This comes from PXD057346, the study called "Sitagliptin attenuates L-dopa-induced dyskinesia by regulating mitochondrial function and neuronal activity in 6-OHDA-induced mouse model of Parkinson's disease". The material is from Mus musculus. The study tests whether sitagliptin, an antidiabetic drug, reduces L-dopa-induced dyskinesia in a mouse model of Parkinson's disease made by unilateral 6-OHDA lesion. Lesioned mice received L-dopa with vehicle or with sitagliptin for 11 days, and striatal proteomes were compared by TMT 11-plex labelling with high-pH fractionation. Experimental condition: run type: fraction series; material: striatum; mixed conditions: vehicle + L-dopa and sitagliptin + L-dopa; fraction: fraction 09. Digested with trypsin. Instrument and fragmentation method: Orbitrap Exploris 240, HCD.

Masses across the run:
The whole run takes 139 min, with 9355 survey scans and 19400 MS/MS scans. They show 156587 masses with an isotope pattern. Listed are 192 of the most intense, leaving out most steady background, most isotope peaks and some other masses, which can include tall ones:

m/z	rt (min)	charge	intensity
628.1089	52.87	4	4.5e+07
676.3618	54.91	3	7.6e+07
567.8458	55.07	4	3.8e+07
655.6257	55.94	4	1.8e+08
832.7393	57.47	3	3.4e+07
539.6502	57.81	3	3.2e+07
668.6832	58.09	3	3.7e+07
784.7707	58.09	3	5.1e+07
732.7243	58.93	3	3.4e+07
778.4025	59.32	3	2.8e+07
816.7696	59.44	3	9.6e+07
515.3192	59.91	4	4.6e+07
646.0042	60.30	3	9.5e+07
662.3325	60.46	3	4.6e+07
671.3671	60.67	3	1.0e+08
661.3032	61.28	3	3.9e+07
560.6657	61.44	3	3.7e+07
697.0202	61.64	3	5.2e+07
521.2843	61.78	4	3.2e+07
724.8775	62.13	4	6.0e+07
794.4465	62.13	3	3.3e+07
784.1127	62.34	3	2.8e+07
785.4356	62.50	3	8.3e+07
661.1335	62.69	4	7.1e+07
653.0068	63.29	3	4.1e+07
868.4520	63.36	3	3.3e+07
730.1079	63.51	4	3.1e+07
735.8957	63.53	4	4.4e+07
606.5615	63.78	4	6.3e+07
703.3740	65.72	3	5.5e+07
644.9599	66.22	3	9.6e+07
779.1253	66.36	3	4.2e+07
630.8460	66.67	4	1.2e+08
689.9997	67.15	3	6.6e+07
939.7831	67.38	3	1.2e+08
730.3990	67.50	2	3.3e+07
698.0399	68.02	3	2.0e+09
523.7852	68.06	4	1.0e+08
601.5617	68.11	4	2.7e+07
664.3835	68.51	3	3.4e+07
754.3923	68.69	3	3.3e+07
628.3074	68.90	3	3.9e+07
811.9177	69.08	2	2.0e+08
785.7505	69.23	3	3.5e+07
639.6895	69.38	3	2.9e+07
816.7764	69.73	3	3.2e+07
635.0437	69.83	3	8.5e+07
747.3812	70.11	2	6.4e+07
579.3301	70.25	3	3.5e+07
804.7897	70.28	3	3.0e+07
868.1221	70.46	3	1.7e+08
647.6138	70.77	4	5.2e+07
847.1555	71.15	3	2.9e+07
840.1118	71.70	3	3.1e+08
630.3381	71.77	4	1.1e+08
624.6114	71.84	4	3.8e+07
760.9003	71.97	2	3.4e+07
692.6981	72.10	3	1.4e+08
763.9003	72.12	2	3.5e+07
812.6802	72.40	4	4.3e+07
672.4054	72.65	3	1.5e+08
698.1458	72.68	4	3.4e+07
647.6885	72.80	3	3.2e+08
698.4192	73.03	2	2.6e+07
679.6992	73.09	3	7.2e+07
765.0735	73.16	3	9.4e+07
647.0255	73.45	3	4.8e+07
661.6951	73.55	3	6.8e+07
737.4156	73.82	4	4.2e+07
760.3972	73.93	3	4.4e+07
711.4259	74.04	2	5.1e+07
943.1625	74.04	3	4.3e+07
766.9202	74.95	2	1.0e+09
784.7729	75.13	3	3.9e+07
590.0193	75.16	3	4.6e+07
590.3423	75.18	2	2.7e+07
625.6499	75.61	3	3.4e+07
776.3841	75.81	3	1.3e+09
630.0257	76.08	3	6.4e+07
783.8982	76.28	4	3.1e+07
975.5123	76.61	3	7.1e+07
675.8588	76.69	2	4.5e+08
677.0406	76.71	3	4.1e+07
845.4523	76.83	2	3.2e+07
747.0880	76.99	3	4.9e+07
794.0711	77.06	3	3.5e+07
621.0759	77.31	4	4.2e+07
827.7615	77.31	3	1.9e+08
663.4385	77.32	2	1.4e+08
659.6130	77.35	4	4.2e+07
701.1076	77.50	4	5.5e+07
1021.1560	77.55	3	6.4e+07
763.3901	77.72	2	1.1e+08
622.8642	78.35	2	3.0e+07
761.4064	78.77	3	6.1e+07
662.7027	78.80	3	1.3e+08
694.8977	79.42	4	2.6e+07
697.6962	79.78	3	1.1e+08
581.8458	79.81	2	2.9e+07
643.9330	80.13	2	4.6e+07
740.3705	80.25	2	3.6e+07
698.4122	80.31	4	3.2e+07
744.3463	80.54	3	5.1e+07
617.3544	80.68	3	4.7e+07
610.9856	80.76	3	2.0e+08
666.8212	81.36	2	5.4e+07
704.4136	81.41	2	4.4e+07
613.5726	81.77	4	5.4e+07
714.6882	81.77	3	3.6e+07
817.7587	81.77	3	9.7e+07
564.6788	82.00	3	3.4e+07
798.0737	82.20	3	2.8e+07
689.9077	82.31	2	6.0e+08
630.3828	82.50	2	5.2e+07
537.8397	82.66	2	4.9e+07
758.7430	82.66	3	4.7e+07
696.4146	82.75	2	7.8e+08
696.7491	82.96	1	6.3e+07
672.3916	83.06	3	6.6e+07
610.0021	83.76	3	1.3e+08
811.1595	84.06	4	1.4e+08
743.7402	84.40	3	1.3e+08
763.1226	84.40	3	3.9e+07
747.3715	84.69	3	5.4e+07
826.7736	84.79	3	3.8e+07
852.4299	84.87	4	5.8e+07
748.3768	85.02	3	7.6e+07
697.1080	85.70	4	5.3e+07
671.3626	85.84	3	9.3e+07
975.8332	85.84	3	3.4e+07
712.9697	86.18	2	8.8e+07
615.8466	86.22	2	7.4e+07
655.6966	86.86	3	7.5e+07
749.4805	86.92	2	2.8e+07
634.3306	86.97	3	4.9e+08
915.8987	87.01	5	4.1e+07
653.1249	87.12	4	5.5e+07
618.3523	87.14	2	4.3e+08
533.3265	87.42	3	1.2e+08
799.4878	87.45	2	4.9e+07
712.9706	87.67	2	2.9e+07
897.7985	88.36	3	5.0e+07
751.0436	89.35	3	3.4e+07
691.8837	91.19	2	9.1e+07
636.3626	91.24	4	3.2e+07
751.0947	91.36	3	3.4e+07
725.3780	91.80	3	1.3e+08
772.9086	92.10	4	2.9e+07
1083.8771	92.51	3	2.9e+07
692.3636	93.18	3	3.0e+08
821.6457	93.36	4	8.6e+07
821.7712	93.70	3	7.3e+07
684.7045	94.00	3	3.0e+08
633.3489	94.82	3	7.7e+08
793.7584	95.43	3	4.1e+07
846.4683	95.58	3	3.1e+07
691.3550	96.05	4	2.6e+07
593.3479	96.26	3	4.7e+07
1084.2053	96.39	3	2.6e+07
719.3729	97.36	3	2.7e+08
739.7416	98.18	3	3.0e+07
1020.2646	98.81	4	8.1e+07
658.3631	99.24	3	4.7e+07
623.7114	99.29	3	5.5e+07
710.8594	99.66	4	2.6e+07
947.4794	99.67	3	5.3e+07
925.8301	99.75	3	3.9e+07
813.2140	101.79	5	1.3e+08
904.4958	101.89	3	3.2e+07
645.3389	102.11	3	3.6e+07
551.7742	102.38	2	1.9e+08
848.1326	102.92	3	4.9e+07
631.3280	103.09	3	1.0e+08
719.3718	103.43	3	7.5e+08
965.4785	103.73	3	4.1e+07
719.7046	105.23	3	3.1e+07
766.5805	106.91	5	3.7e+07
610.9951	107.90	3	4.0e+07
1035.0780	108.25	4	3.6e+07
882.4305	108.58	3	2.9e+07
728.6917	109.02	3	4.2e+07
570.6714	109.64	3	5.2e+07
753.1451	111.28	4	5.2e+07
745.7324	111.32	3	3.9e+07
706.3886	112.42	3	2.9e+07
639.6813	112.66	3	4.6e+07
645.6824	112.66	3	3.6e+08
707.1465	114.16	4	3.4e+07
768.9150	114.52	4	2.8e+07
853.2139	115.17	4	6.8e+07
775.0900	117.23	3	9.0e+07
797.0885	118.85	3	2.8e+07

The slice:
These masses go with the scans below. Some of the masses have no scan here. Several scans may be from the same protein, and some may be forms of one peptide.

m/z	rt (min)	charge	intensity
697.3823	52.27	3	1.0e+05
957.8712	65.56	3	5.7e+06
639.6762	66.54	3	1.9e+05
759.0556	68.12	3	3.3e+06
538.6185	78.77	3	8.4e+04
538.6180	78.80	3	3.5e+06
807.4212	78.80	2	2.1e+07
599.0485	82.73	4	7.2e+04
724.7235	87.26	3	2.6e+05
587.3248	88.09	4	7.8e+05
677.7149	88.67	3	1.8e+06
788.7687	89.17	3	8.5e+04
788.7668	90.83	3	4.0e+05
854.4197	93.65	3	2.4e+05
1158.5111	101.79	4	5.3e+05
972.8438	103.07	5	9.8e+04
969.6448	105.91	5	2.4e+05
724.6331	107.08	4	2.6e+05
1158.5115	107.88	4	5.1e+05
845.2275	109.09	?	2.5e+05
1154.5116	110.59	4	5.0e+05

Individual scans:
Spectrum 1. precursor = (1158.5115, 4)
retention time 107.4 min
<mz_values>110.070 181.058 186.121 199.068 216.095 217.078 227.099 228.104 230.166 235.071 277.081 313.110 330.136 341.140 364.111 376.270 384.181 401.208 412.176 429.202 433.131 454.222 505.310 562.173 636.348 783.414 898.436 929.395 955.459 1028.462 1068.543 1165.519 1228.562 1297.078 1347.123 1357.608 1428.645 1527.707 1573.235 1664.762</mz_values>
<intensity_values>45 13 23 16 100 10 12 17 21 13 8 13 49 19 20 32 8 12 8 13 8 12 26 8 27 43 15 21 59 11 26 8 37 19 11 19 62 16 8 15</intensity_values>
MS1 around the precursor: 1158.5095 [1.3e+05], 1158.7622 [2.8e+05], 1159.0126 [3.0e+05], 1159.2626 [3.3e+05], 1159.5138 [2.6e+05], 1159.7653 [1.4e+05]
Assignment: SQNVSM(+15.99)ESEVYDTPENIVHGSGSQLFDHVAEC(+57.02)LGDFMEK(+229.16)
Confidence: very likely
Other candidates: -
Matched peaks:
* 216.095 = b2
* 1428.645 = y10
* 955.459 = y6
* 330.136 = b3
* 110.070 = H immonium
* 783.414 = y4
* 1228.562 = y20^2+
* 376.270 = y1
* 636.348 = y3
* 1068.543 = y7
* 505.310 = y2
* 230.166 = intact tag
* 364.111 = SM(+15.99)E internal
* 341.140 = PEN internal
* 1297.078 = y21^2+
* 1357.608 = y9
* 199.068 = b2-17
* 1527.707 = y11
* 898.436 = y5
* 1664.762 = y12
* 429.202 = b4
* 313.110 = b3-17
* 235.071 = SM(+15.99) internal
* 401.208 = a4
* 227.099 = PE internal
* 454.222 = PENI internal
* 217.078 = ES internal
* 1573.235 = y26^2+
* 277.081 = M(+15.99)E internal
* 412.176 = b4-17

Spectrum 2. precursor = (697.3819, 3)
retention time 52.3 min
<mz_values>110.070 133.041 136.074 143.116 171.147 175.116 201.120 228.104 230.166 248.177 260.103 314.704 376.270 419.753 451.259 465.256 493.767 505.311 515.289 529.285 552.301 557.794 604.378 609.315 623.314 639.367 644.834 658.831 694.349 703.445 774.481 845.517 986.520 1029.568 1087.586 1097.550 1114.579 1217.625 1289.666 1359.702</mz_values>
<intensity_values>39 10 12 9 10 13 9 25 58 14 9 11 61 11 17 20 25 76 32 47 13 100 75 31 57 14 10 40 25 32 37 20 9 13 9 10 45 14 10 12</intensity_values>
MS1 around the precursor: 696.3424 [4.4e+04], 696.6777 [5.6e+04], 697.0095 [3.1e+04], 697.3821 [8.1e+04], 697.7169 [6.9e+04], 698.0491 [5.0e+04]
Assignment: (+229.16)-RAAQLC(+57.02)GAGMAAVVEK(+229.16)
Confidence: near certain
Other candidates: -
Matched peaks:
* 557.794 = b9^2+
* 505.311 = y2
* 604.378 = y3
* 376.270 = y1
* 230.166 = intact tag
* 623.314 = b10^2+
* 529.285 = b8^2+
* 1114.579 = b9
* 658.831 = b11^2+
* 774.481 = y5
* 703.445 = y4
* 694.349 = b12^2+
* 493.767 = b7^2+
* 845.517 = y6
* 465.256 = b6^2+
* 639.367 = b4-17
* 133.041 = C(cam) immonium
* 1097.550 = b9-17
* 260.103 = AGM internal
* 1087.586 = y9-17
* 986.520 = b7

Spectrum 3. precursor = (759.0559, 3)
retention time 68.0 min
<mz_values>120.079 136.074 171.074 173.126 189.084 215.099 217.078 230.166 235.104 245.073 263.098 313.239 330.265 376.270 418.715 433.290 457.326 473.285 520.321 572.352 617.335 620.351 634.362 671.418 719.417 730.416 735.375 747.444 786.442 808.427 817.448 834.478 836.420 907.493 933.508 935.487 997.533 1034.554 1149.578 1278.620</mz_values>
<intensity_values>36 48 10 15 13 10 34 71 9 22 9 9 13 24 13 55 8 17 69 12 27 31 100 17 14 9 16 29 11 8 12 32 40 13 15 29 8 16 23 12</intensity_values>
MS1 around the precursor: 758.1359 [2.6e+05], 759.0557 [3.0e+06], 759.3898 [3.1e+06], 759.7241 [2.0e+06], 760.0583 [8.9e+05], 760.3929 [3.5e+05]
Assignment: TDFDK(+229.16)VVDEYSLNSGK(+229.16)
Confidence: near certain
Other candidates: -
Matched peaks:
* 634.362 = y4
* 230.166 = intact tag
* 520.321 = y3
* 433.290 = y2
* 136.074 = Y immonium
* 836.420 = b5
* 120.079 = F immonium
* 217.078 = b2
* 834.478 = y6
* 620.351 = FDK(+229.16) internal
* 935.487 = b6
* 747.444 = y5
* 617.335 = y4-17
* 376.270 = y1
* 1149.578 = b8
* 245.073 = DE internal
* 671.418 = DK(+229.16)VV internal
* 473.285 = DK(+229.16) internal
* 735.375 = DFDK(+229.16) internal
* 1034.554 = b7
* 719.417 = FDK(+229.16)V internal
* 907.493 = a6
* 418.715 = b5^2+
* 189.084 = a2
* 1278.620 = b9
* 817.448 = y6-17
* 572.352 = DK(+229.16)V internal
* 215.099 = VD internal
* 263.098 = DF internal
* 730.416 = y5-17
* 235.104 = DF-28 internal
* 997.533 = y7
* 808.427 = a5
* 457.326 = K(+229.16)V internal

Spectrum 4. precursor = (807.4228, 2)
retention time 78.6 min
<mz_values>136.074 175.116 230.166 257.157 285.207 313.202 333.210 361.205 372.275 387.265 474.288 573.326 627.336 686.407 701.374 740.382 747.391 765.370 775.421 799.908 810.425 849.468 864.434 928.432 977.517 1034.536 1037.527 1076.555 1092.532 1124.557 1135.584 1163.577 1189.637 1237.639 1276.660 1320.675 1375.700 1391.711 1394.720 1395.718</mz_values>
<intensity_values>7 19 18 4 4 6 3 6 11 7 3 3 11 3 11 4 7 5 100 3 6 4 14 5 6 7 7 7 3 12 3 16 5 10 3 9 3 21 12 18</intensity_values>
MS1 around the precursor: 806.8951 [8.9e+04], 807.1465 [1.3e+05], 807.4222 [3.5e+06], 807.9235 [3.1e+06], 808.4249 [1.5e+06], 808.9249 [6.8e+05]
Assignment: (+229.16)-M(+15.99)ISGMYLGEIVR
Confidence: near certain
Other candidates: -
Matched peaks:
* 775.421 = prec-64^2+
* 175.116 = y1
* 230.166 = intact tag
* 1163.577 = b9-64
* 864.434 = b6-64
* 1124.557 = y10
* 701.374 = b5-64
* 1237.639 = y11
* 136.074 = Y immonium
* 387.265 = y3
* 1037.527 = y9
* 1034.536 = b8-64
* 977.517 = b7-64
* 928.432 = b6
* 765.370 = b5
* 849.468 = y7
* 257.157 = y2-17
* 1276.660 = b10-64
* 686.407 = y6
* 573.326 = y5

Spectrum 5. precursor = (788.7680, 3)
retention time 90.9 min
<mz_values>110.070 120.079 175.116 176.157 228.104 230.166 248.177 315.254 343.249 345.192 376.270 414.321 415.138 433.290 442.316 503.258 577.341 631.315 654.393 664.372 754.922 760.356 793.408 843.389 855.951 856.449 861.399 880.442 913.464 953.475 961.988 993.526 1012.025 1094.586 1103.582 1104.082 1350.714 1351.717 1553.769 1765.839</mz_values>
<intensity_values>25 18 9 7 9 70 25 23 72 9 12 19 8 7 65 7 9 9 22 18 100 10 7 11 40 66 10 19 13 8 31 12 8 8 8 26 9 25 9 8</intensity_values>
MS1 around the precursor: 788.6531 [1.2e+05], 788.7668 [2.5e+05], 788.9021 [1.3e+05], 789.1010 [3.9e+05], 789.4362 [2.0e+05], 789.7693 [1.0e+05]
Assignment: (+229.16)-LVPDSDVRFLLSESGSGK(+229.16)
Confidence: near certain
Other candidates: -
Matched peaks:
* 754.922 = y12^2+
* 343.249 = b1
* 230.166 = intact tag
* 856.449 = b6
* 442.316 = b2
* 855.951 = y14^2+
* 961.988 = y16^2+
* 315.254 = a1
* 654.393 = b4
* 880.442 = y7
* 414.321 = a2
* 664.372 = y5
* 120.079 = F immonium
* 913.464 = y15^2+
* 376.270 = y1
* 993.526 = y8
* 577.341 = y4
* 953.475 = y16-17^2+
* 1094.586 = b8-17
* 415.138 = PDSD internal
* 433.290 = y2
* 793.408 = y6

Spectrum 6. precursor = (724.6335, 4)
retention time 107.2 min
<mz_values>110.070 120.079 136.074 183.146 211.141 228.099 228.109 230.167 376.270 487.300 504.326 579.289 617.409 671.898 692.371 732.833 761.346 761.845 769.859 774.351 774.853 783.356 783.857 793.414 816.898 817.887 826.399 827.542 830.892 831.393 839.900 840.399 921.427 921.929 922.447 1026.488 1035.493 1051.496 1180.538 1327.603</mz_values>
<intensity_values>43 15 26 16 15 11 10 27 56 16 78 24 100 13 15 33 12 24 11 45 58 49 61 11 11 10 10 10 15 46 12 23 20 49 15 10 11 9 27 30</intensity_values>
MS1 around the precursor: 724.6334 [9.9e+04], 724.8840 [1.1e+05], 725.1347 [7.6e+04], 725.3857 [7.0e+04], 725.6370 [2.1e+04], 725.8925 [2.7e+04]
Assignment: (+229.16)-FSDLTEEEFHTIYLNPLLQK(+229.16)
Confidence: near certain
Other candidates: -
Matched peaks:
* 617.409 = y3
* 504.326 = y2
* 783.857 = b11^2+ M+1
* 774.853 = b11-18^2+ M+1
* 376.270 = y1
* 783.356 = b11^2+
* 774.351 = b11-18^2+
* 110.070 = H immonium
* 732.833 = b10^2+
* 1327.603 = b9
* 230.167 = intact tag
* 1180.538 = b8
* 136.074 = Y immonium
* 579.289 = b3
* 840.399 = b12^2+ M+1
* 921.427 = b13^2+
* 183.146 = PL-28 internal
* 487.300 = y2-17
* 692.371 = b4
* 830.892 = b12-18^2+
* 211.141 = PL internal
* 120.079 = F immonium
* 839.900 = b12^2+
* 793.414 = b5
* 827.542 = y5
* 1051.496 = b7

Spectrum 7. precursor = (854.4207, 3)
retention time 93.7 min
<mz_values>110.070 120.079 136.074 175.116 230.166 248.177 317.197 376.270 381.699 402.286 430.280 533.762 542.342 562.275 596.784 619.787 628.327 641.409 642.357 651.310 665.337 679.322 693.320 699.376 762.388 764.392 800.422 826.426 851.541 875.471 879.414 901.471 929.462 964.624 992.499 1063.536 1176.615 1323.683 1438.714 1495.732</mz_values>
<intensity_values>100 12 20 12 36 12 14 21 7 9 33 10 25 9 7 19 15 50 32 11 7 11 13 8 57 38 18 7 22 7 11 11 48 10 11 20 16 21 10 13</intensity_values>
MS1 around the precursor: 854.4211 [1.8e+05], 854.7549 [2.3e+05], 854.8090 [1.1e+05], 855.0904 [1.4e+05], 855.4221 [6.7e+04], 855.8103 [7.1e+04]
Assignment: (+229.16)-SIPDGTEHGDFLALDLGGTNFR
Confidence: near certain
Other candidates: -
Matched peaks:
* 110.070 = H immonium
* 929.462 = b7
* 764.392 = y7
* 230.166 = intact tag
* 430.280 = b2
* 642.357 = b4
* 1323.683 = y12
* 1063.536 = y10
* 619.787 = b10^2+
* 800.422 = b6
* 1176.615 = y11
* 317.197 = b1
* 693.320 = b11^2+
* 1495.732 = y14
* 120.079 = F immonium
* 175.116 = y1
* 901.471 = a7
* 879.414 = y8
* 651.310 = y6
* 992.499 = y9
* 533.762 = b8^2+
* 1438.714 = y13
* 402.286 = a2
* 562.275 = b9^2+
* 699.376 = b5

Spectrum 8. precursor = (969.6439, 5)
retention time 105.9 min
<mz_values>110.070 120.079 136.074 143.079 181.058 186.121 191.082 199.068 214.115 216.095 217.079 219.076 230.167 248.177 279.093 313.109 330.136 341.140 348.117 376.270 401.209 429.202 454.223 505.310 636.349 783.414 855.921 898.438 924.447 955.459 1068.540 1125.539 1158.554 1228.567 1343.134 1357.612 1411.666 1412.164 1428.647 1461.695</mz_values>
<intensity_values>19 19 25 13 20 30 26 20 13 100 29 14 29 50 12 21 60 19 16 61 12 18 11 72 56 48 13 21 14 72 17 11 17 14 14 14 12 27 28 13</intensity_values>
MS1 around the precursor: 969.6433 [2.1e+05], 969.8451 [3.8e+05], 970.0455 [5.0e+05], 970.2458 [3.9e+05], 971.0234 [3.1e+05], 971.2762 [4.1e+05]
Against scan 1, this peptide measures about 213.17 Da heavier. The peaks in common include scan 1's y2, y3, y4, y5, y6, y7, y9 and y10.
Assignment: (+229.16)-SQNVSMESEVYDTPENIVHGSGSQLFDHVAEC(+57.02)LGDFMEK(+229.16)
Confidence: very likely
Other candidates: -
Matched peaks:
* 216.095 = SQ internal
* 505.310 = y2
* 955.459 = y6
* 376.270 = y1
* 636.349 = y3
* 783.414 = y4
* 186.121 = NV-28 internal
* 217.079 = ES internal
* 230.167 = intact tag
* 1428.647 = y10
* 191.082 = SM-28 internal
* 136.074 = Y immonium
* 898.438 = y5
* 199.068 = ES-18 internal
* 341.140 = PEN internal
* 110.070 = H immonium
* 120.079 = F immonium
* 429.202 = QNVS internal
* 1068.540 = y7
* 348.117 = SME internal
* 1228.567 = y8
* 1357.612 = y9
* 219.076 = SM internal
* 214.115 = NV internal
* 279.093 = YD internal
* 454.223 = PENI internal

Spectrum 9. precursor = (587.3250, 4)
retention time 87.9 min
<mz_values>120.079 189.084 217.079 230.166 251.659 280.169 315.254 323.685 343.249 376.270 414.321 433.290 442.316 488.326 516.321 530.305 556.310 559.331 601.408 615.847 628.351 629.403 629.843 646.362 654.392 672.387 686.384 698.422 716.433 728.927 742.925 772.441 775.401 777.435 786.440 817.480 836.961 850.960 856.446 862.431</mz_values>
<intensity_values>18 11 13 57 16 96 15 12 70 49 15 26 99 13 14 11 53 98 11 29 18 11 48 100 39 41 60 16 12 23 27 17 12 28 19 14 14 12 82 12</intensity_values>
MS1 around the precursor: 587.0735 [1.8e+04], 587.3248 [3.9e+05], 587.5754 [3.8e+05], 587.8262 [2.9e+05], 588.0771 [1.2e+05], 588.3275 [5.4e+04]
Compared with scan 5, the neutral mass is about 18.01 Da lighter. The peaks in common include that scan's b1, b2, b4, b6, y1 and y2. Shifted by that mass: that scan's y4 to 559.331, y5 to 646.362, y6 to 775.401, y7 to 862.431.
Assignment: (+229.16)-LVPDSDVRFLLSESGS(-18.01)GK(+229.16)
Confidence: very likely
Other candidates: -
Matched peaks:
* 646.362 = y5
* 442.316 = b2
* 559.331 = y4
* 280.169 = y4^2+
* 856.446 = b6
* 343.249 = b1
* 686.384 = b10^2+
* 230.166 = intact tag
* 556.310 = b8^2+
* 376.270 = y1
* 629.843 = b9^2+
* 654.392 = b4
* 777.435 = b12-18^2+
* 742.925 = b11^2+
* 433.290 = y2
* 786.440 = b12^2+
* 628.351 = y5-18
* 120.079 = F immonium
* 251.659 = y3^2+
* 315.254 = a1
* 414.321 = a2
* 516.321 = VRFL internal
* 217.079 = SE internal
* 862.431 = y7
* 775.401 = y6
* 850.960 = b13^2+
* 323.685 = y5^2+
* 189.084 = SE-28 internal

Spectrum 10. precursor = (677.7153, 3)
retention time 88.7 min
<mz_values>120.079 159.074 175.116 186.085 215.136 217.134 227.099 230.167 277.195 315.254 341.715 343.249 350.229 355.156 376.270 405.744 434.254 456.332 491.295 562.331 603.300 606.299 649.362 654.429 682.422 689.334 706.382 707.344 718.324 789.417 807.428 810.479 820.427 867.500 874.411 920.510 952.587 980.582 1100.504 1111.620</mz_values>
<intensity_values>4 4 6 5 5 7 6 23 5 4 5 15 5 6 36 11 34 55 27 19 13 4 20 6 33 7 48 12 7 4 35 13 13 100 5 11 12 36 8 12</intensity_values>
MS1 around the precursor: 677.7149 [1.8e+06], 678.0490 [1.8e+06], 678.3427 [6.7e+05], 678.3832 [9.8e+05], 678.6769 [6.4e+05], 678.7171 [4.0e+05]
Assignment: (+229.16)-ILPEQGLMLTGSADK(+229.16)
Confidence: near certain
Other candidates: -
Matched peaks:
* 867.500 = b6
* 456.332 = b2
* 706.382 = y5
* 376.270 = y1
* 980.582 = b7
* 807.428 = y6
* 682.422 = b4
* 491.295 = y2
* 230.167 = intact tag
* 649.362 = y4
* 562.331 = y3
* 343.249 = b1
* 810.479 = b5
* 952.587 = a7
* 1111.620 = b8
* 920.510 = y7
* 654.429 = a4
* 355.156 = PEQ internal
* 227.099 = PE internal
* 186.085 = QG internal
* 215.136 = LT internal
* 789.417 = y6-18
* 159.074 = TG internal
* 315.254 = a1

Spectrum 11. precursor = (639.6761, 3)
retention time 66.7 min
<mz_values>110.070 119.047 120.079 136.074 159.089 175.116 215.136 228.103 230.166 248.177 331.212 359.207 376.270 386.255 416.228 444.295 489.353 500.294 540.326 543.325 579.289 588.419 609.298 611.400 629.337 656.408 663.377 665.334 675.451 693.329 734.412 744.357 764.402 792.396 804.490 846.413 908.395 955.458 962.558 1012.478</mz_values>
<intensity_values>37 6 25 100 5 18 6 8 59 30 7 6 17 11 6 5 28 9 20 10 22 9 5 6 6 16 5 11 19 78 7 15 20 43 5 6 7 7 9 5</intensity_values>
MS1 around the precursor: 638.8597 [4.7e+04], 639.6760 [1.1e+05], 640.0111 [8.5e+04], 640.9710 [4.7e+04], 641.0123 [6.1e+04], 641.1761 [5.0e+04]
Assignment: (+229.16)-EGYNVYGTESVK(+229.16)I
Confidence: near certain
Other candidates: -
Matched peaks:
* 136.074 = Y immonium
* 693.329 = b4
* 230.166 = intact tag
* 792.396 = b5
* 489.353 = y2
* 579.289 = b3
* 764.402 = a5
* 675.451 = y4
* 665.334 = a4
* 588.419 = y3
* 962.558 = y7
* 955.458 = b6
* 331.212 = a1
* 416.228 = b2
* 359.207 = b1
* 804.490 = y5
* 1012.478 = b7

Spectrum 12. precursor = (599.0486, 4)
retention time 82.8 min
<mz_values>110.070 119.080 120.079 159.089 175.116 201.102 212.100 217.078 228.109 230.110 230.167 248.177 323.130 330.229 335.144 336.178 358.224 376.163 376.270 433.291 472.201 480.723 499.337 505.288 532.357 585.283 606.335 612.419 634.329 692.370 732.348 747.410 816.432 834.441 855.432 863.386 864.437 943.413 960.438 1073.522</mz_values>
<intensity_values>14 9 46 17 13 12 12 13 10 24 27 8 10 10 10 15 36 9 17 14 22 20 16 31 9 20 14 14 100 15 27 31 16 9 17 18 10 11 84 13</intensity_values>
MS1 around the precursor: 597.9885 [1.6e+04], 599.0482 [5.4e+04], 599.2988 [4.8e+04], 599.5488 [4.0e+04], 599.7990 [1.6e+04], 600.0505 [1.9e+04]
Assignment: (+229.16)-QFELSEQTQLPMFLHC(+57.02)R
Confidence: near certain
Other candidates: -
Matched peaks:
* 634.329 = b3
* 960.438 = y7
* 120.079 = F immonium
* 358.224 = b1
* 505.288 = b2
* 747.410 = b4
* 230.167 = intact tag
* 732.348 = y5
* 230.110 = QT internal
* 472.201 = y3
* 585.283 = y4
* 480.723 = y7^2+
* 863.386 = y6
* 816.432 = b5-18
* 110.070 = H immonium
* 606.335 = a3
* 1073.522 = y8
* 175.116 = y1
* 217.078 = SE internal
* 212.100 = QT-18 internal
* 943.413 = y7-17
* 335.144 = y2
* 330.229 = a1
* 834.441 = b5
* 376.163 = PMF internal

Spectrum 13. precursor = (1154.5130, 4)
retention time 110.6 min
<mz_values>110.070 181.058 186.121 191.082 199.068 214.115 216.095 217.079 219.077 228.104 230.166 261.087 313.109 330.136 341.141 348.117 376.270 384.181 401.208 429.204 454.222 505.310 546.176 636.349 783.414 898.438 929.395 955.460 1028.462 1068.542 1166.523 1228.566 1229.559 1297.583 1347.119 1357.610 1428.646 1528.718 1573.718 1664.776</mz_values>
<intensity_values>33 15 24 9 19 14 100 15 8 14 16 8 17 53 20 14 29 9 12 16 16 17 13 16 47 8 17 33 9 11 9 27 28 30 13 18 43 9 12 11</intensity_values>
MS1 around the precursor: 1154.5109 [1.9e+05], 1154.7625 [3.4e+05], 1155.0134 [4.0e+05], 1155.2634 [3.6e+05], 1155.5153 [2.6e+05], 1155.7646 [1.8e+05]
Against scan 8, the neutral mass is about 229.16 Da lighter. Recurring here: that scan's y3, y4, y5, y6, y7, y8, y9 and y10.
Assignment: SQNVSMESEVYDTPENIVHGSGSQLFDHVAEC(+57.02)LGDFMEK(+229.16)
Confidence: very likely
Other candidates: -
Matched peaks:
* 216.095 = b2
* 330.136 = b3
* 783.414 = y4
* 1428.646 = y10
* 955.460 = y6
* 110.070 = H immonium
* 376.270 = y1
* 1229.559 = y8 M+1
* 1228.566 = y8
* 186.121 = NV-28 internal
* 341.141 = PEN internal
* 199.068 = b2-17
* 1357.610 = y9
* 505.310 = y2
* 313.109 = b3-17
* 636.349 = y3
* 230.166 = intact tag
* 454.222 = PENI internal
* 429.204 = b4
* 217.079 = ES internal
* 348.117 = SME internal
* 214.115 = NV internal
* 401.208 = a4
* 1068.542 = y7
* 1664.776 = y12
* 191.082 = SM-28 internal
* 261.087 = ME internal
* 898.438 = y5
* 219.077 = SM internal

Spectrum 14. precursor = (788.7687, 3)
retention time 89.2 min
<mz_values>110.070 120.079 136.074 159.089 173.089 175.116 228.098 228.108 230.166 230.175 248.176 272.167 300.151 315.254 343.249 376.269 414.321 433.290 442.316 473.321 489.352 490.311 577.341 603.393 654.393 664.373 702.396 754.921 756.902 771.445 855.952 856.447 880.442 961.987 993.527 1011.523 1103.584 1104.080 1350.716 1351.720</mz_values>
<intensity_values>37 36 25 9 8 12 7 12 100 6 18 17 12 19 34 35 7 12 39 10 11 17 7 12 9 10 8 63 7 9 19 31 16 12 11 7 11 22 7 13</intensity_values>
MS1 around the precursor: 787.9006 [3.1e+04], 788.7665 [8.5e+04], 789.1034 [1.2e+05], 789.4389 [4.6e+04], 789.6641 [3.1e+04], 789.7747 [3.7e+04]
Same precursor as scan 5, but 2 min earlier. Shared peaks include that scan's y2, y4, y5, y7, y8, y12^2+, y14^2+ and y16^2+.
Assignment: (+229.16)-LVPDSDVRFLLSESGSGK(+229.16)
Confidence: near certain
Other candidates: -
Matched peaks:
* 230.166 = intact tag
* 754.921 = y12^2+
* 442.316 = b2
* 120.079 = F immonium
* 376.269 = y1
* 343.249 = b1
* 856.447 = b6
* 855.952 = y14^2+
* 315.254 = a1
* 880.442 = y7
* 433.290 = y2
* 961.987 = y16^2+
* 993.527 = y8
* 664.373 = y5
* 654.393 = b4
* 577.341 = y4
* 1011.523 = y17^2+
* 414.321 = a2

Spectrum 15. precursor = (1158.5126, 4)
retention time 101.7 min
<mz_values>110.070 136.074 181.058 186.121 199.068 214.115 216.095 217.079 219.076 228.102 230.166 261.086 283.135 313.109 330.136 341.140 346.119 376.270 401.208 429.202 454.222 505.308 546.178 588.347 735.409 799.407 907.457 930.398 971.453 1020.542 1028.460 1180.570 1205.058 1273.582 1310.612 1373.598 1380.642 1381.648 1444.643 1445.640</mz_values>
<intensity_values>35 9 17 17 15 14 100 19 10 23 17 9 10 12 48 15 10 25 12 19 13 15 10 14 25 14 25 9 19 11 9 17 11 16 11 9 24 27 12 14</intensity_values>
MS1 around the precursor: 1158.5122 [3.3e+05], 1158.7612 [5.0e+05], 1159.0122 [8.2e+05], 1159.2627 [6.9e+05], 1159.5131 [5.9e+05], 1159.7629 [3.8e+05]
Same precursor as scan 1, but 6 min earlier. A modification may sit on another residue here, which would move the fragments between the two sites. Shared peaks include scan 1's b2, b3, b4, y1 and y2.
Assignment: SQNVSMESEVYDTPENIVHGSGSQLFDHVAEC(+57.02)LGDFM(+15.99)EK(+229.16)
Confidence: toss-up
Other candidates: -
Matched peaks:
* 216.095 = b2
* 330.136 = b3
* 110.070 = H immonium
* 1381.648 = y10-64 M+1
* 735.409 = y4-64
* 376.270 = y1
* 907.457 = y6-64
* 1380.642 = y10-64
* 429.202 = b4
* 971.453 = y6
* 217.079 = ES internal
* 1180.570 = y8-64
* 186.121 = NV-28 internal
* 230.166 = intact tag
* 199.068 = b2-17
* 341.140 = PEN internal
* 505.308 = y2
* 1445.640 = y10 M+1
* 214.115 = NV internal
* 799.407 = y4
* 588.347 = y3-64
* 454.222 = PENI internal
* 313.109 = b3-17
* 1444.643 = y10
* 401.208 = a4
* 1020.542 = y7-64
* 219.076 = SM internal
* 346.119 = ESE internal
* 261.086 = ME internal
* 136.074 = Y immonium
* 1373.598 = y9

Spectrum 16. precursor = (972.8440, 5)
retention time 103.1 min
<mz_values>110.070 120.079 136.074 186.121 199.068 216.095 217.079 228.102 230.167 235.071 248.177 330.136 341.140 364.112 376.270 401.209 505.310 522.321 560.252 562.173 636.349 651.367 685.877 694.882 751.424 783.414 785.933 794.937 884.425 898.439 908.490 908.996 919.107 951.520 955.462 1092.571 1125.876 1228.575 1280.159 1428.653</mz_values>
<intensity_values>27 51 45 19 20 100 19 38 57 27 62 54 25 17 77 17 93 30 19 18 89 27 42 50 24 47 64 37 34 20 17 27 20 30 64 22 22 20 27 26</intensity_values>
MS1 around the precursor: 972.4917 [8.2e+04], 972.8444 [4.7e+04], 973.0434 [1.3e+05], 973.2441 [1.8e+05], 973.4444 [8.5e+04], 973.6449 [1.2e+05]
Against scan 1, this peptide measures about 229.17 Da heavier. Recurring here: scan 1's y1, y2, y3, y4, y5, y6 and y10.
Assignment: (+229.16)-SQNVSM(+15.99)ESEVYDTPENIVHGSGSQLFDHVAEC(+57.02)LGDFMEK(+229.16)
Confidence: toss-up
Other candidates: -
Matched peaks:
* 505.310 = y2
* 636.349 = y3
* 376.270 = y1
* 955.462 = y6
* 230.167 = intact tag
* 120.079 = F immonium
* 783.414 = y4
* 136.074 = Y immonium
* 110.070 = H immonium
* 1428.653 = y10
* 341.140 = PEN internal
* 1228.575 = y8
* 898.439 = y5
* 364.112 = SM(+15.99)E internal

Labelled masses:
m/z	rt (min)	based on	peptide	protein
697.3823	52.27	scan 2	(+229.16)-RAAQLC(+57.02)GAGMAAVVEK(+229.16)	Hk1
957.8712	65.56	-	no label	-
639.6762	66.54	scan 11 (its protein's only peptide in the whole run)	(+229.16)-EGYNVYGTESVK(+229.16)I	Gria3 (rests on one peptide)
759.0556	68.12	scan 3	TDFDK(+229.16)VVDEYSLNSGK(+229.16)	Hk1
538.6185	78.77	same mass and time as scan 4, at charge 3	(+229.16)-M(+15.99)ISGMYLGEIVR	Hk1 (or a close relative)
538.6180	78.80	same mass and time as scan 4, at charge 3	(+229.16)-M(+15.99)ISGMYLGEIVR	Hk1 (or a close relative)
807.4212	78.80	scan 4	(+229.16)-M(+15.99)ISGMYLGEIVR	Hk1 (or a close relative)
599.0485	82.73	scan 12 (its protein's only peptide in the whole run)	(+229.16)-QFELSEQTQLPMFLHC(+57.02)R	Tatdn1 (rests on one peptide)
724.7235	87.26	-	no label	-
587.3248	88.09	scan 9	(+229.16)-LVPDSDVRFLLSESGS(-18.01)GK(+229.16)	Hk1
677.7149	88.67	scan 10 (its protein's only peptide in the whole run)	(+229.16)-ILPEQGLMLTGSADK(+229.16)	Plaa (rests on one peptide)
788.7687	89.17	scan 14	(+229.16)-LVPDSDVRFLLSESGSGK(+229.16)	Hk1
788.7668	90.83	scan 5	(+229.16)-LVPDSDVRFLLSESGSGK(+229.16)	Hk1
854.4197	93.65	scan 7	(+229.16)-SIPDGTEHGDFLALDLGGTNFR	Hk1
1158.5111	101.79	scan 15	SQNVSMESEVYDTPENIVHGSGSQLFDHVAEC(+57.02)LGDFM(+15.99)EK(+229.16) (uncertain)	Hk1, if the peptide is right
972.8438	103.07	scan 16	(+229.16)-SQNVSM(+15.99)ESEVYDTPENIVHGSGSQLFDHVAEC(+57.02)LGDFMEK(+229.16) (uncertain)	Hk1, if the peptide is right
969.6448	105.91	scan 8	(+229.16)-SQNVSMESEVYDTPENIVHGSGSQLFDHVAEC(+57.02)LGDFMEK(+229.16)	Hk1
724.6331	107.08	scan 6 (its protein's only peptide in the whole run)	(+229.16)-FSDLTEEEFHTIYLNPLLQK(+229.16)	Ctsf (rests on one peptide)
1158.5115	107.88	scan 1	SQNVSM(+15.99)ESEVYDTPENIVHGSGSQLFDHVAEC(+57.02)LGDFMEK(+229.16)	Hk1
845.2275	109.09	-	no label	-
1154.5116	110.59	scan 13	SQNVSMESEVYDTPENIVHGSGSQLFDHVAEC(+57.02)LGDFMEK(+229.16)	Hk1

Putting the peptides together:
- Scans 1, 2, 3, 4, 5, 7, 8, 9, 13 and 14: 6 peptides of Hexokinase-1 (Hk1, P17710). These scans cover residues 158-196, 490-507, 574-595, 779-794, 800-811 and 885-900 of its 974 residues. 1 of the peptides could also come from a close relative. Scans 15 and 16 may belong here too.